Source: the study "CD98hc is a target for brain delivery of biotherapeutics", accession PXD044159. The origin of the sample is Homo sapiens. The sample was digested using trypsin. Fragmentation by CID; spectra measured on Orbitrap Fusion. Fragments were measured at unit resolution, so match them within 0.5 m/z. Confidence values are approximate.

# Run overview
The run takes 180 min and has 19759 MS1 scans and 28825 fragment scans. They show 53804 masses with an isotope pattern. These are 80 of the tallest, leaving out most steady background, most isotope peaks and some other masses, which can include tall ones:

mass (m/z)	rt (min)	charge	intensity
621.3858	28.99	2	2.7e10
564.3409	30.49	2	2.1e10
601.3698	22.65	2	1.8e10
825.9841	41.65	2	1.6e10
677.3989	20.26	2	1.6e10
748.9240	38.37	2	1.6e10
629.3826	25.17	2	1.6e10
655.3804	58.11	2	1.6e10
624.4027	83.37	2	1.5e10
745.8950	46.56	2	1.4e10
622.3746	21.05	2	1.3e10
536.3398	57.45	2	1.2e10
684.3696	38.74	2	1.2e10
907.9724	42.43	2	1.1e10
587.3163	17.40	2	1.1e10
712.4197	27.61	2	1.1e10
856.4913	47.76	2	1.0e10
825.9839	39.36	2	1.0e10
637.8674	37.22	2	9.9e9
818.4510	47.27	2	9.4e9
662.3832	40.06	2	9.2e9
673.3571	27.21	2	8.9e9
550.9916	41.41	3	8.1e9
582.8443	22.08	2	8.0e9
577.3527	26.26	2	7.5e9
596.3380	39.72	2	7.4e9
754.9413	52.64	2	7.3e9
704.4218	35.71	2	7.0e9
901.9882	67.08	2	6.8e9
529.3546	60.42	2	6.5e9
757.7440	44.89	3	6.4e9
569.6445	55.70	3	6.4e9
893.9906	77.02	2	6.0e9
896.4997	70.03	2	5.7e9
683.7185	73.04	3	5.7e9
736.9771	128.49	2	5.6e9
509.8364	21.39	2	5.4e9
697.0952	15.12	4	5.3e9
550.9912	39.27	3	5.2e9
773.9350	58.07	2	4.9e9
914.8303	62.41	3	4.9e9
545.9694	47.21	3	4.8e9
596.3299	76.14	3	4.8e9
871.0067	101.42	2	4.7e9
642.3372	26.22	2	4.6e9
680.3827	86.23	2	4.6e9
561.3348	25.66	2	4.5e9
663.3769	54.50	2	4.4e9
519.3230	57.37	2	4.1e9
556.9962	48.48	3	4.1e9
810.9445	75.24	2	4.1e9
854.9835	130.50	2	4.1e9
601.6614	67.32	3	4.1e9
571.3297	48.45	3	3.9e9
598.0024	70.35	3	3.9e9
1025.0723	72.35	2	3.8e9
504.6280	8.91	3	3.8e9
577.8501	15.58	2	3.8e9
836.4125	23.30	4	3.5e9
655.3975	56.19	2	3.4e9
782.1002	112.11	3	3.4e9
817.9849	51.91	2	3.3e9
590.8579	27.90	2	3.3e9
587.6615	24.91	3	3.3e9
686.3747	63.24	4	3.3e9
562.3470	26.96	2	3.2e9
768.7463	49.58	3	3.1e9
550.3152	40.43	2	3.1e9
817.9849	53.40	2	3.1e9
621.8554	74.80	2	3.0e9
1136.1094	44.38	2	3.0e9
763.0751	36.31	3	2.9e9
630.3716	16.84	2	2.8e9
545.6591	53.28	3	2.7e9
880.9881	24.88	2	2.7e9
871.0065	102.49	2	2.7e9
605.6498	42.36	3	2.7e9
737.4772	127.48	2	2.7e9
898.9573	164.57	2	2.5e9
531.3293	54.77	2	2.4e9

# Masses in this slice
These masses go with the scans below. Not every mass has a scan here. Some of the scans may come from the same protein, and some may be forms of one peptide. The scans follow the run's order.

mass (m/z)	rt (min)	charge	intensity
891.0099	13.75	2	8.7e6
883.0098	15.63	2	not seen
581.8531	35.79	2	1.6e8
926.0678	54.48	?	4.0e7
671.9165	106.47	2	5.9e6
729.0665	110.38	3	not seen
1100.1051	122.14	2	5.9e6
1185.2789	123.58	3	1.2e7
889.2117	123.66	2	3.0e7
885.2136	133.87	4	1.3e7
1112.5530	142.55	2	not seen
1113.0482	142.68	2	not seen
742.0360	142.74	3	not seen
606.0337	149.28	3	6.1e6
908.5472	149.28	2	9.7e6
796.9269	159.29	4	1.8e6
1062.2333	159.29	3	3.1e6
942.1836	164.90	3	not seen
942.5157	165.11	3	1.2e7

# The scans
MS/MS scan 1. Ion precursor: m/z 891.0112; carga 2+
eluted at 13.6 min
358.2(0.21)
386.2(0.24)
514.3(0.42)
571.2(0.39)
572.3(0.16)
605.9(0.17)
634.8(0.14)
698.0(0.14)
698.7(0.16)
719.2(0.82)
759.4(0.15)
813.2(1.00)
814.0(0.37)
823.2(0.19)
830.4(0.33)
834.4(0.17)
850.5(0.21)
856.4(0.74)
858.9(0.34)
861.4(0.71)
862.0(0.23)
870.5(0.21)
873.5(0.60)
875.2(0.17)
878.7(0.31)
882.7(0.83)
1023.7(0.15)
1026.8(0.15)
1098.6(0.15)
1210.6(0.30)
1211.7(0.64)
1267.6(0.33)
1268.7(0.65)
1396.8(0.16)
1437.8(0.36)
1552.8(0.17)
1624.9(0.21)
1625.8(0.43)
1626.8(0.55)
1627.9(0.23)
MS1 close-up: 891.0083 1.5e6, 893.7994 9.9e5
Peak assignments:
358.2  a2
386.2  b2
514.3  b3
571.2  b4
572.3  b4 isotope
605.9  y10++
634.8  y11++
698.7  y12++
759.4  y5
830.4  y6
1210.6  y10
1267.6  y11
Candidate: (+229.16)-GVQGP(+15.99)P(+15.99)GPAGK(+229.16)P(+15.99)GR
Conf.: unlikely, 20%
Competing matches: (+229.16)-GVQGPP(+15.99)GP(+15.99)AGK(+229.16)P(+15.99)GR [unlikely, 20%]
Same sequence; the site is what is uncertain.
Protein: Collagen alpha-1(V) chain (COL5A1, P20908), if the peptide is right

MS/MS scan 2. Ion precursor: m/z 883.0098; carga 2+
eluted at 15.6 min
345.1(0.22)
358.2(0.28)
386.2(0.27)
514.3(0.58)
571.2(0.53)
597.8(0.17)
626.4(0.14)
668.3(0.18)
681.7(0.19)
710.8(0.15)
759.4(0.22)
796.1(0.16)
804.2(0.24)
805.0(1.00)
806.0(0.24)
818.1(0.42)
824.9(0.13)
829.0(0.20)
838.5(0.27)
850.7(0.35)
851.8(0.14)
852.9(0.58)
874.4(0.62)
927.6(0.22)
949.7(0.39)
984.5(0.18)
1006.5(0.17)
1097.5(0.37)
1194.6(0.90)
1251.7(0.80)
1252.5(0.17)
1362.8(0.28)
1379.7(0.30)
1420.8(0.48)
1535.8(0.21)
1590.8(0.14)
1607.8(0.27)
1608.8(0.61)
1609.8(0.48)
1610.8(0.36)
Peak assignments:
345.1  y3
358.2  a2
386.2  b2
514.3  b3
571.2  b4
597.8  y10++
626.4  y11++
668.3  b5
759.4  y5
796.1  b13++
838.5  b7
927.6  y7
984.5  y8
1006.5  b9
1097.5  y9
1194.6  y10
1251.7  y11
1252.5  y11 isotope
1362.8  y12-NH3
1379.7  y12
1420.8  b11
1590.8  b13
Candidate: (+229.16)-GVQGPP(+15.99)GPAGK(+229.16)P(+15.99)GR
Conf.: likely, 75%
Protein: Collagen alpha-1(V) chain (COL5A1, P20908), if the peptide is right

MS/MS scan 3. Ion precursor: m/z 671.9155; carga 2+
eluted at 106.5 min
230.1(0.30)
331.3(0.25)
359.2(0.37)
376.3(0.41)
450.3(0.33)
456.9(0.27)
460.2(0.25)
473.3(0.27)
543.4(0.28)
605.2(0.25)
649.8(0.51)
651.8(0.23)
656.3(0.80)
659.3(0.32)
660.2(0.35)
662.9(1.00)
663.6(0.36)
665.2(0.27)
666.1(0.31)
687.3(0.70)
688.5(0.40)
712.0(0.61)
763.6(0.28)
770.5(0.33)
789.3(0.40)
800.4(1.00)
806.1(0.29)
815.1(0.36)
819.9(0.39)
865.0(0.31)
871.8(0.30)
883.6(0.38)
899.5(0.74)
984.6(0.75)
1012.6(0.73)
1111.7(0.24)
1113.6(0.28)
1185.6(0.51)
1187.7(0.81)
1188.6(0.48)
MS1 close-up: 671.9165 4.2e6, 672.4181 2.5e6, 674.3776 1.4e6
Peak assignments:
331.3  y3 or a1
359.2  b1
460.2  b2
543.4  y5
656.3  y6
662.9  prec-H2O++
687.3  b4
688.5  b4 isotope
770.5  y7
800.4  b5
883.6  y8
899.5  b6
984.6  y9
1012.6  b7
1111.7  b8
Candidate: (+229.16)-ETLNIVLVGR
Conf.: confident, 99%
Protein: GTPase IMAP family member 8 (GIMAP8, Q8ND71)

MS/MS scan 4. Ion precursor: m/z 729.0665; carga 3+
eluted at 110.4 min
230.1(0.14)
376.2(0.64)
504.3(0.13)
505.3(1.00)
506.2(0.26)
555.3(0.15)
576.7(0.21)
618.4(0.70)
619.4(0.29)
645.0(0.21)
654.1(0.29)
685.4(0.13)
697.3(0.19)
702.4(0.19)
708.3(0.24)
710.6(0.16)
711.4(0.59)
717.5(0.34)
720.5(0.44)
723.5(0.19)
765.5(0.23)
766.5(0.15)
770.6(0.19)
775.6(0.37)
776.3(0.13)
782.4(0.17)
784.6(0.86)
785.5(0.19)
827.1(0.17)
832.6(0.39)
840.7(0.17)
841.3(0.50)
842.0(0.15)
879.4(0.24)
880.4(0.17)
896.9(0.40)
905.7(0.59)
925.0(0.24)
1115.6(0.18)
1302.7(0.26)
Peak assignments:
376.2  y1
505.3  y2
506.2  y2 isotope
618.4  y3
619.4  y3 isotope
645.0  b13-H2O++
654.1  b13++ or y9++
765.5  y4
775.6  b15-H2O++
784.6  b15++
841.3  b16++
879.4  y5
896.9  b17-H2O++ or b17-NH3++
905.7  b17++
Candidate: AHVLAASVEQATQNFLEK(+229.16)
Conf.: probable, 90%
Protein: Catenin alpha-2 (CTNNA2, P26232)

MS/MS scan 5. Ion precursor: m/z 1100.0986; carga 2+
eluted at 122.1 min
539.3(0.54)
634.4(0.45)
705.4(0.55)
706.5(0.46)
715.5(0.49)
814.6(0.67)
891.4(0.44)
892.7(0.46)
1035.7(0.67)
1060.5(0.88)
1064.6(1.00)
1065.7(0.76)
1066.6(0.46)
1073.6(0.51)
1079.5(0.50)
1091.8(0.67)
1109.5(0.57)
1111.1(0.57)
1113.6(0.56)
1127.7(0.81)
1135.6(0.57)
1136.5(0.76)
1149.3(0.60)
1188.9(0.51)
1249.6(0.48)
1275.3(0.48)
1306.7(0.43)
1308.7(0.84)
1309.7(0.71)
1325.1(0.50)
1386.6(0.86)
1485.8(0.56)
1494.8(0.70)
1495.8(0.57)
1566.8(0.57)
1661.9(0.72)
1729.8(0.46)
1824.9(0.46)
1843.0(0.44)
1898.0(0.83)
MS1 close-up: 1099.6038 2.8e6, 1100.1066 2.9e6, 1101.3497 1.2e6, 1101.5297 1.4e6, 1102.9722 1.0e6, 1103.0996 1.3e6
Peak assignments:
539.3  y2
634.4  b3
705.4  b4
891.4  b5
1064.6  y7
1065.7  y7 isotope
1135.6  b7
1306.7  b9
1308.7  y9
1309.7  y9 isotope
1494.8  y10
1495.8  y10 isotope
Candidate: (+229.16)-QLYAWN(+0.98)EGNQIIYK(+229.16)
Conf.: unlikely, 30%
Competing matches: (+229.16)-QLYAWNEGN(+0.98)QIIYK(+229.16) [unlikely, 25%]
Same sequence; the site is what is uncertain.
Protein: Olfactomedin-like protein 1 (OLFML1, Q6UWY5), if the peptide is right

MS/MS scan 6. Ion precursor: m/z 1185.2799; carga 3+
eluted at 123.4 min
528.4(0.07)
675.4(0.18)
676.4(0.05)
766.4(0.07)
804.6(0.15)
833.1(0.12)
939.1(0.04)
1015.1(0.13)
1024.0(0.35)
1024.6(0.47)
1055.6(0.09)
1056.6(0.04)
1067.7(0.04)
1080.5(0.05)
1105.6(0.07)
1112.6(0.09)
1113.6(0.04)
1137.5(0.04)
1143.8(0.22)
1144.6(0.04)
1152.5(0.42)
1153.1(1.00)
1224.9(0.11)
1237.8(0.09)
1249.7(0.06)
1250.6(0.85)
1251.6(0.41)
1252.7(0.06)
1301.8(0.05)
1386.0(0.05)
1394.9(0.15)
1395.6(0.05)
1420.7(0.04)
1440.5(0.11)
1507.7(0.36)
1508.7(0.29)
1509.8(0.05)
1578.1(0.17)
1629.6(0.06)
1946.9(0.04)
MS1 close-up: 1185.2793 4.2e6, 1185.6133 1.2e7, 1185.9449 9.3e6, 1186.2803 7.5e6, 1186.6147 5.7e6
Peak assignments:
528.4  y3-H2O
766.4  b6
804.6  y14++
833.1  y15++
939.1  y17++
1015.1  y19-H2O++
1024.0  y19++
1067.7  y20++
1137.5  b10
1143.8  y22-H2O++
1152.5  y22++
1237.8  y24++ or b24++
1250.6  b11
1251.6  b11 isotope
1301.8  y25++
1394.9  y27++
1420.7  b13
1507.7  b14
1508.7  b14 isotope
1578.1  y31++
1946.9  b19
Candidate: (+229.16)-GIP(+15.99)GPVGEQGLP(+15.99)GSP(+15.99)GPDGPP(+15.99)GP(+15.99)M(+15.99)GPPGLP(+15.99)GLK(+229.16)
Conf.: unlikely, 10%
Competing matches: (+229.16)-GIP(+15.99)GPVGEQGLP(+15.99)GSP(+15.99)GPDGPP(+15.99)GP(+15.99)M(+15.99)GPP(+15.99)GLPGLK(+229.16) [unlikely, 10%]; (+229.16)-GIP(+15.99)GPVGEQGLP(+15.99)GSP(+15.99)GPDGPP(+15.99)GPM(+15.99)GP(+15.99)PGLP(+15.99)GLK(+229.16) [unlikely, 5%]; (+229.16)-GIP(+15.99)GPVGEQGLP(+15.99)GSP(+15.99)GPDGPP(+15.99)GPM(+15.99)GP(+15.99)P(+15.99)GLPGLK(+229.16) [unlikely, 5%]
Same sequence; the site is what is uncertain.
Protein: Collagen alpha-1(V) chain (COL5A1, P20908), if the peptide is right

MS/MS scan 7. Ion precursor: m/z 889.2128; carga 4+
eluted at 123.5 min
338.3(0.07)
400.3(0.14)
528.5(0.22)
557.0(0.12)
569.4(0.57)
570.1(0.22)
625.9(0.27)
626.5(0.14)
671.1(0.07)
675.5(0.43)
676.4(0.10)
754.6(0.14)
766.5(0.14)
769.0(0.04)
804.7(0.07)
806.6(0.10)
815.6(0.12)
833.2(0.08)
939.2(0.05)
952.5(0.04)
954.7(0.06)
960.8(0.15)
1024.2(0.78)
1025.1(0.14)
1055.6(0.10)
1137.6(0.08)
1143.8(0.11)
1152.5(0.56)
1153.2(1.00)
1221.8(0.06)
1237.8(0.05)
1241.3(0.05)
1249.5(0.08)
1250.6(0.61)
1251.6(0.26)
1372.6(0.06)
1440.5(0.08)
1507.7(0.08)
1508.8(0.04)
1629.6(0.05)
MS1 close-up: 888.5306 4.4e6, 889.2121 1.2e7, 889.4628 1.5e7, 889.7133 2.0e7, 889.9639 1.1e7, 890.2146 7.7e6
Peak assignments:
400.3  b2
528.5  y3-H2O
569.4  b10++
570.1  b4
625.9  b11++
671.1  y11++
754.6  b14++
766.5  b6
804.7  y14++
833.2  y15++
939.2  y17++
952.5  b8
1024.2  y19++
1137.6  b10
1143.8  y22-H2O++
1152.5  y22++
1237.8  y24++
1250.6  b11
1251.6  b11 isotope
1507.7  b14
1508.8  b14 isotope
Candidate: (+229.16)-GIP(+15.99)GPVGEQGLP(+15.99)GSP(+15.99)GPDGPP(+15.99)GPM(+15.99)GP(+15.99)P(+15.99)GLPGLK(+229.16)
Conf.: unlikely, 10%
Competing matches: (+229.16)-GIP(+15.99)GPVGEQGLP(+15.99)GSP(+15.99)GPDGPP(+15.99)GP(+15.99)M(+15.99)GPP(+15.99)GLPGLK(+229.16) [unlikely, 10%]; (+229.16)-GIP(+15.99)GPVGEQGLP(+15.99)GSP(+15.99)GPDGPP(+15.99)GP(+15.99)MGP(+15.99)P(+15.99)GLPGLK(+229.16) [unlikely, 5%]
Same sequence; the site is what is uncertain.
Protein: Collagen alpha-1(V) chain (COL5A1, P20908), if the peptide is right

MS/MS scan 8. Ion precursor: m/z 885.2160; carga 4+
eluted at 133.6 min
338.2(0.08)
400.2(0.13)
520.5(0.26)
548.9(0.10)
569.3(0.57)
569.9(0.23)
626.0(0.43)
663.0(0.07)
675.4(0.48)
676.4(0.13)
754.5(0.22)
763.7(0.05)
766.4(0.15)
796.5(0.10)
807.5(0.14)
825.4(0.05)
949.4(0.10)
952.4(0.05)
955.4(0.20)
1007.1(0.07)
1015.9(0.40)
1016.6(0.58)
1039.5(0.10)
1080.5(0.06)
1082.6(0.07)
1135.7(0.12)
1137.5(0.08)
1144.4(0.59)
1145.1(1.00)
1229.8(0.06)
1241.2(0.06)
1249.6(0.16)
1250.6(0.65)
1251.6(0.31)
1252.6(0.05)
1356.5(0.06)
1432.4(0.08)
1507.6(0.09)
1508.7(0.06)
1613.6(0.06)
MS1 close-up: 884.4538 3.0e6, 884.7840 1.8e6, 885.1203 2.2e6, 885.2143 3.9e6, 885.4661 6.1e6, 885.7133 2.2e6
Peak assignments:
400.2  b2
520.5  y8++
548.9  y9++
569.3  b10++
626.0  b11++
663.0  y11++
754.5  b14++ or y5-H2O
766.4  b6
796.5  y14++
825.4  y15++
952.4  b8
1007.1  y19-H2O++
1015.9  y19++
1039.5  y8
1080.5  b9
1135.7  y22-H2O++
1137.5  b10
1144.4  y22++
1229.8  y24++
1241.2  b25-H2O++
1250.6  b11
1251.6  b11 isotope
1507.6  b14
1508.7  b14 isotope
Candidate: (+229.16)-GIP(+15.99)GPVGEQGLP(+15.99)GSP(+15.99)GPDGP(+15.99)PGPMGPP(+15.99)GLP(+15.99)GLK(+229.16)
Conf.: unlikely, 15%
Competing matches: (+229.16)-GIP(+15.99)GPVGEQGLP(+15.99)GSP(+15.99)GPDGPP(+15.99)GPMGP(+15.99)P(+15.99)GLPGLK(+229.16) [unlikely, 15%]
Same sequence; the site is what is uncertain.
Protein: Collagen alpha-1(V) chain (COL5A1, P20908), if the peptide is right

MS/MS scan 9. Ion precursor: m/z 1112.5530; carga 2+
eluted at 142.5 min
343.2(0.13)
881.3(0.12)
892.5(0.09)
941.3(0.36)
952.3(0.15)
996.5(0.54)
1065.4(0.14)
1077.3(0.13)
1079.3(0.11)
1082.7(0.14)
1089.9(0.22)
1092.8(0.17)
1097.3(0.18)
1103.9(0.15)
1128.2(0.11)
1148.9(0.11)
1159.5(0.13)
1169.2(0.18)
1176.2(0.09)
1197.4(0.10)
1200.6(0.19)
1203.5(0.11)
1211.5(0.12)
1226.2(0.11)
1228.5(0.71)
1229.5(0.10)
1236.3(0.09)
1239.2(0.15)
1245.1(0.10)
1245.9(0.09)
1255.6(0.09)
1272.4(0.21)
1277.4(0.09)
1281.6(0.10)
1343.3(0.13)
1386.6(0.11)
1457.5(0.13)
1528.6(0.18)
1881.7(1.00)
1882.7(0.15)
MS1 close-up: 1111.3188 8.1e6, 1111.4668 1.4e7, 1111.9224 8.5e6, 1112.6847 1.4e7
Peak assignments:
343.2  b1
881.3  b6
941.3  y15++
952.3  y7
996.5  b7
1065.4  y8
1159.5  b8
1211.5  y9-NH3
1228.5  y9
1229.5  y9 isotope
1255.6  b9-NH3
1386.6  b10
1457.5  y11
1528.6  y12
1881.7  y15
1882.7  y15 isotope
Candidate: (+229.16)-LPQQANDYLNSFNWER
Conf.: confident, 99%
Protein: Apolipoprotein B-100 (APOB, P04114)

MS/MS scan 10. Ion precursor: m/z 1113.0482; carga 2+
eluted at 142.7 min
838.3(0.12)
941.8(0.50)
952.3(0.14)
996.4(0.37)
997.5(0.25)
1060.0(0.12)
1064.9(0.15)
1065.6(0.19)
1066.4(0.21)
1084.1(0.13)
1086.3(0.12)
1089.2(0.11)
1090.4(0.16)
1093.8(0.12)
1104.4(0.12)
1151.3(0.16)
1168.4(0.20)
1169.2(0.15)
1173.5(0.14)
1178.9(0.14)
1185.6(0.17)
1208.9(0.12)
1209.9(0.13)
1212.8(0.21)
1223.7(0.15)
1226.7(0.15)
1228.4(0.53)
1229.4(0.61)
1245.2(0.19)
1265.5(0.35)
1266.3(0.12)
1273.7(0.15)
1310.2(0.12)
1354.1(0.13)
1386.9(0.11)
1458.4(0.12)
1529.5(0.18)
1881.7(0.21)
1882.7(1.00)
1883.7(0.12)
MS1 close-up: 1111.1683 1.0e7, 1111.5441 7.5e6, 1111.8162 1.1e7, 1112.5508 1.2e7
Peak assignments:
838.3  y6
941.8  y15++
952.3  y7
1065.6  y8
1228.4  y9
1273.7  b9
1458.4  y11
1529.5  y12
1882.7  y15
1883.7  y15 isotope
Candidate: (+229.16)-LPQQAN(+0.98)DYLNSFNWER
Conf.: unlikely, 35%
Competing matches: (+229.16)-LPQ(+0.98)QANDYLNSFNWER [unlikely, 10%]; (+229.16)-LPQQ(+0.98)ANDYLNSFNWER [unlikely, 5%]
Same sequence; the site is what is uncertain.
Protein: Apolipoprotein B-100 (APOB, P04114), if the peptide is right

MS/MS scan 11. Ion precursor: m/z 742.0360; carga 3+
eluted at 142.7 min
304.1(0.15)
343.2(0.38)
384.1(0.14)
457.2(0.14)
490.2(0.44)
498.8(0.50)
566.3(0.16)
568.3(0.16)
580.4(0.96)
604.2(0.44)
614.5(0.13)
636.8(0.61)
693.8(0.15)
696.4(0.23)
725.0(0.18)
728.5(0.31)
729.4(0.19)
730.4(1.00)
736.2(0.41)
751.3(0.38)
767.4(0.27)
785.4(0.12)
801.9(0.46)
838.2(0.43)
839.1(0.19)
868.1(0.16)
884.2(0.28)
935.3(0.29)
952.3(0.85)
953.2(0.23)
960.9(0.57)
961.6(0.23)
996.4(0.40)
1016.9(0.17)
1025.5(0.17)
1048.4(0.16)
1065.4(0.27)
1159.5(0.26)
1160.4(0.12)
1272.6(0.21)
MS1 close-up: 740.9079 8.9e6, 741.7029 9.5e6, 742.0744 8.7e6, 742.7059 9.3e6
The same neutral mass as scan 9, in a different charge state and at about the same time. The peaks in common include that scan's b1, b7, b8, y7 and y8.
Peak assignments:
304.1  y2
343.2  b1
384.1  b5++
490.2  y3
498.8  b7++
568.3  b3
580.4  b8++
604.2  y4
636.8  b9++
693.8  b10++
696.4  b4
728.5  b11-H2O++
736.2  prec-H2O+++
751.3  y5
767.4  b5
801.9  b12-H2O++
838.2  y6
839.1  y6 isotope
868.1  b13++
935.3  y7-NH3
952.3  y7
953.2  y7 isotope
960.9  b14++
996.4  b7
1025.5  b15++
1048.4  y8-NH3
1065.4  y8
1159.5  b8
1160.4  b8 isotope
1272.6  b9
Candidate: (+229.16)-LPQQANDYLNSFNWER
Conf.: confident, 99%
Protein: Apolipoprotein B-100 (APOB, P04114)

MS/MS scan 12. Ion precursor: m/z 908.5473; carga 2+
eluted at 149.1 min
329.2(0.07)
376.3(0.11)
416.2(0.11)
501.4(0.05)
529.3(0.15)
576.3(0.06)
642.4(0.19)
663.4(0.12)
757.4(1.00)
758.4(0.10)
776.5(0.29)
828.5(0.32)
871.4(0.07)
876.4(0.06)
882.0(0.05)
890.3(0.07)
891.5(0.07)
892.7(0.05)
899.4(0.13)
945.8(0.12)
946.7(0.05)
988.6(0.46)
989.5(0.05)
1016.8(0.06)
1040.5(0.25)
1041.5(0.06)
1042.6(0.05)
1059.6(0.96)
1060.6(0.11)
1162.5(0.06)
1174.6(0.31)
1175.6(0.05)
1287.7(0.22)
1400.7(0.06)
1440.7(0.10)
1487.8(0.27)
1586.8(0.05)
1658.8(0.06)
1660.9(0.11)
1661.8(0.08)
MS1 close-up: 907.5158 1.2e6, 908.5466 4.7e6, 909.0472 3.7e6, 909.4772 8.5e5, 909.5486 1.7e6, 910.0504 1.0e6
Peak assignments:
329.2  b1
376.3  y1
416.2  b2
501.4  a3
529.3  b3
576.3  y3
642.4  b4
663.4  y4
757.4  b5
758.4  b5 isotope
776.5  y5
828.5  b6
899.4  prec-H2O++
988.6  y7
989.5  y7 isotope
1040.5  b8
1059.6  y8
1060.6  y8 isotope
1174.6  y9
1175.6  y9 isotope
1287.7  y10
1400.7  y11
1440.7  b12
1487.8  y12
Candidate: (+229.16)-VSIIDAPDISSLK(+229.16)
Conf.: confident, 99%
Protein: GTPase IMAP family member 8 (GIMAP8, Q8ND71)

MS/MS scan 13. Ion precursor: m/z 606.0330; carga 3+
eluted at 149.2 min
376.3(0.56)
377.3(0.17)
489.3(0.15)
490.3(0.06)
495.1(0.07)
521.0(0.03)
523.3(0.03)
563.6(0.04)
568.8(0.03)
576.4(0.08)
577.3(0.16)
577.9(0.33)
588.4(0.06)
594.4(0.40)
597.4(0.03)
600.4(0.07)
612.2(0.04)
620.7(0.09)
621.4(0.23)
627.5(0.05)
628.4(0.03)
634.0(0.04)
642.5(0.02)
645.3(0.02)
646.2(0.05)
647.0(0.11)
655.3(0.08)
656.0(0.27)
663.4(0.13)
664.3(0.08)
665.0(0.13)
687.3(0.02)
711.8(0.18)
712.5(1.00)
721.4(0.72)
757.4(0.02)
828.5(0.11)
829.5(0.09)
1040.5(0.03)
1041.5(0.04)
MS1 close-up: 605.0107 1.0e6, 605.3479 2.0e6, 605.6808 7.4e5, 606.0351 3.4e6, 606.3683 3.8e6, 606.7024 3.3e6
Same neutral mass as scan 12, at another charge and at about the same time. Shared peaks include that scan's b4, b5, b6, b8, y1, y3 and y4.
Peak assignments:
376.3  y1
377.3  y1 isotope
489.3  y2
490.3  y2 isotope
495.1  y7++
521.0  b8++
576.4  y3
577.3  b9++
620.7  b10++
642.5  b4
663.4  y4
711.8  b12-H2O++
721.4  b12++
757.4  b5
828.5  b6
1040.5  b8
Candidate: (+229.16)-VSIIDAPDISSLK(+229.16)
Conf.: confident, 99%
Protein: GTPase IMAP family member 8 (GIMAP8, Q8ND71)

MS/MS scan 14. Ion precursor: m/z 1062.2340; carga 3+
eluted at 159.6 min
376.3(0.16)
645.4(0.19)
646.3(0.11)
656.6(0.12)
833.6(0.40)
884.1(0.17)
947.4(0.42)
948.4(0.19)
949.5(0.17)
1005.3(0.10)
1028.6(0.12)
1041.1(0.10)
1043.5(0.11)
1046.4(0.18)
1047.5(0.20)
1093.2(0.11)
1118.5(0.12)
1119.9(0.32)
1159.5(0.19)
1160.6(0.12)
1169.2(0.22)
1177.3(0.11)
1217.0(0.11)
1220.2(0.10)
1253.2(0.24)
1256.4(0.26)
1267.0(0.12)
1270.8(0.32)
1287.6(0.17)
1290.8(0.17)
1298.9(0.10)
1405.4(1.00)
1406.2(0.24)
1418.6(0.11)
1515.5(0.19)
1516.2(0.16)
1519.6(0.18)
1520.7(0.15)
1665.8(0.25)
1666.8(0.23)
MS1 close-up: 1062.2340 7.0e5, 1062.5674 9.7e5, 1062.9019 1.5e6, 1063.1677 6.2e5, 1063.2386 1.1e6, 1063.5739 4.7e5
Peak assignments:
376.3  y1
645.4  y4
833.6  y13++
884.1  y14++
947.4  b8
948.4  b8 isotope
1028.6  y7
1046.4  b9
1119.9  y18++
1159.5  b10
1160.6  b10 isotope
1177.3  y19++
1270.8  b22++
1287.6  b11
1298.9  y21++
1405.4  b25++
1418.6  b12
1519.6  b13
1520.7  b13 isotope
1665.8  y13
1666.8  y13 isotope
Candidate: (+229.16)-GSGSAGWDVIQMTPQEIAVNLRPGDK(+229.16)
Conf.: confident, 99%
Protein: Integrin beta-5 (ITGB5, P18084)

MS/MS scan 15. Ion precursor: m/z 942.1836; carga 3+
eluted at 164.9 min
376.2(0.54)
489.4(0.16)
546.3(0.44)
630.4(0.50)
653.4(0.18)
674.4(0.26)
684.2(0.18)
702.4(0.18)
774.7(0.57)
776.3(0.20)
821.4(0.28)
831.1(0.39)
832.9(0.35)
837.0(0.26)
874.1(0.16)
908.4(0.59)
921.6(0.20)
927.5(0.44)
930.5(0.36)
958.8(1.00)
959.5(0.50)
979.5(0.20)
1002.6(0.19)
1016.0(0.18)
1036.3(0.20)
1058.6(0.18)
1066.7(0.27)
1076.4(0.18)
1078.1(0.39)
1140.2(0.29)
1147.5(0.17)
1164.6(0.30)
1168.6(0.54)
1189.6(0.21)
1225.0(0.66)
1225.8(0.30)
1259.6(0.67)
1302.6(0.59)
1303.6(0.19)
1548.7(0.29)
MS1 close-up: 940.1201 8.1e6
Peak assignments:
376.2  y1
489.4  y2
546.3  y3
674.4  y4
702.4  b10++ or y11-H2O++
821.4  y5
831.1  b12++
908.4  y6
930.5  y15-H2O++ or b6-NH3
958.8  b15++
979.5  y7
1002.6  b16++
1140.2  b18++
1147.5  y9-NH3
1164.6  y9
1168.6  b19++
1189.6  b8
1225.0  b20++
1302.6  b9
1303.6  b9 isotope
Candidate: (+229.16)-AQNLYQELLTQEGQASFQGLK(+229.16)
Conf.: confident, 99%
Protein: Apolipoprotein B-100 (APOB, P04114)

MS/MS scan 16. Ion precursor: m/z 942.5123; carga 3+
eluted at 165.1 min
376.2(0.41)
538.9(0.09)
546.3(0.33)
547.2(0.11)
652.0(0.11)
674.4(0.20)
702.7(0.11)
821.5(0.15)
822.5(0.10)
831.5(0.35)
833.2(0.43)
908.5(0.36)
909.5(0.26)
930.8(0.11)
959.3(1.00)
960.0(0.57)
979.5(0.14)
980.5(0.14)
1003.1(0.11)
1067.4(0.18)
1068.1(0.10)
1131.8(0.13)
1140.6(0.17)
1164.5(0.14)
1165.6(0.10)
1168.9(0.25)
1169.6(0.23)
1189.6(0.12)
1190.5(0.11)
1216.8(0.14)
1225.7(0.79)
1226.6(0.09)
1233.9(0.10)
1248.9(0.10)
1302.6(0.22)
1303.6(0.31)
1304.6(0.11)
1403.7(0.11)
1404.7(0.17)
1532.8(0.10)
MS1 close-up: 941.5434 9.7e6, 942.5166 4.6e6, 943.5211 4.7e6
Peak assignments:
376.2  y1
546.3  y3
547.2  y3 isotope
674.4  y4
821.5  y5
831.5  b12++
908.5  y6
909.5  y6 isotope
959.3  b15++
979.5  y7
1003.1  b16++
1140.6  b18++
1164.5  y9
1165.6  y9 isotope
1168.9  b19++
1216.8  b20-H2O++
1225.7  b20++
1303.6  b9
1304.6  b9 isotope
1403.7  y11-H2O
1404.7  b10
1532.8  b11
Candidate: (+229.16)-AQNLYQ(+0.98)ELLTQEGQASFQGLK(+229.16)
Conf.: unlikely, 30%
Competing matches: (+229.16)-AQNLYQELLTQ(+0.98)EGQASFQGLK(+229.16) [unlikely, 30%]; (+229.16)-AQN(+0.98)LYQELLTQEGQASFQGLK(+229.16) [unlikely, 20%]; (+229.16)-AQ(+0.98)NLYQELLTQEGQASFQGLK(+229.16) [unlikely, 10%]
Same sequence; the site is what is uncertain.
Protein: Apolipoprotein B-100 (APOB, P04114)

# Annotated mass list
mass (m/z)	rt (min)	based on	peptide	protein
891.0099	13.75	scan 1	(+229.16)-GVQGP(+15.99)P(+15.99)GPAGK(+229.16)P(+15.99)GR (only a guess)	COL5A1, if the peptide is right
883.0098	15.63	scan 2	(+229.16)-GVQGPP(+15.99)GPAGK(+229.16)P(+15.99)GR (uncertain)	COL5A1, if the peptide is right
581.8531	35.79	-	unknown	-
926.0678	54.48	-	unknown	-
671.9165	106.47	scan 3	(+229.16)-ETLNIVLVGR	GIMAP8
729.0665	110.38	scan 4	AHVLAASVEQATQNFLEK(+229.16)	CTNNA2
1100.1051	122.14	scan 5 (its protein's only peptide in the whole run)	(+229.16)-QLYAWN(+0.98)EGNQIIYK(+229.16) (only a guess)	OLFML1, if the peptide is right (rests on one peptide)
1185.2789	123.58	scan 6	(+229.16)-GIP(+15.99)GPVGEQGLP(+15.99)GSP(+15.99)GPDGPP(+15.99)GP(+15.99)M(+15.99)GPPGLP(+15.99)GLK(+229.16) (only a guess)	COL5A1, if the peptide is right
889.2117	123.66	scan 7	(+229.16)-GIP(+15.99)GPVGEQGLP(+15.99)GSP(+15.99)GPDGPP(+15.99)GPM(+15.99)GP(+15.99)P(+15.99)GLPGLK(+229.16) (only a guess)	COL5A1, if the peptide is right
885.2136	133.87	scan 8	(+229.16)-GIP(+15.99)GPVGEQGLP(+15.99)GSP(+15.99)GPDGP(+15.99)PGPMGPP(+15.99)GLP(+15.99)GLK(+229.16) (only a guess)	COL5A1, if the peptide is right
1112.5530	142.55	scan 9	(+229.16)-LPQQANDYLNSFNWER	APOB
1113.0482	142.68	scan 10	(+229.16)-LPQQAN(+0.98)DYLNSFNWER (only a guess)	APOB, if the peptide is right
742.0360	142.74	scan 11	(+229.16)-LPQQANDYLNSFNWER	APOB
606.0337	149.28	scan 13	(+229.16)-VSIIDAPDISSLK(+229.16)	GIMAP8
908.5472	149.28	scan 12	(+229.16)-VSIIDAPDISSLK(+229.16)	GIMAP8
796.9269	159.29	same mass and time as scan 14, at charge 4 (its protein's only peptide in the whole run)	(+229.16)-GSGSAGWDVIQMTPQEIAVNLRPGDK(+229.16)	ITGB5 (rests on one peptide)
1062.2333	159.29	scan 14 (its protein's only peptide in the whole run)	(+229.16)-GSGSAGWDVIQMTPQEIAVNLRPGDK(+229.16)	ITGB5 (rests on one peptide)
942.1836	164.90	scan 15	(+229.16)-AQNLYQELLTQEGQASFQGLK(+229.16)	APOB
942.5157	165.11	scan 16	(+229.16)-AQNLYQ(+0.98)ELLTQEGQASFQGLK(+229.16) (site uncertain)	APOB

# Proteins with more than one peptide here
- Scans 3, 12 and 13: 2 peptides of GTPase IMAP family member 8 (GIMAP8, Q8ND71). These scans cover residues 298-310 and 437-446 of its 665 residues.
- Scans 9, 11, 15 and 16: 2 peptides of Apolipoprotein B-100 (APOB, P04114). These scans cover residues 2118-2133 and 4148-4168 of its 4563 residues. Scan 10 may belong here too.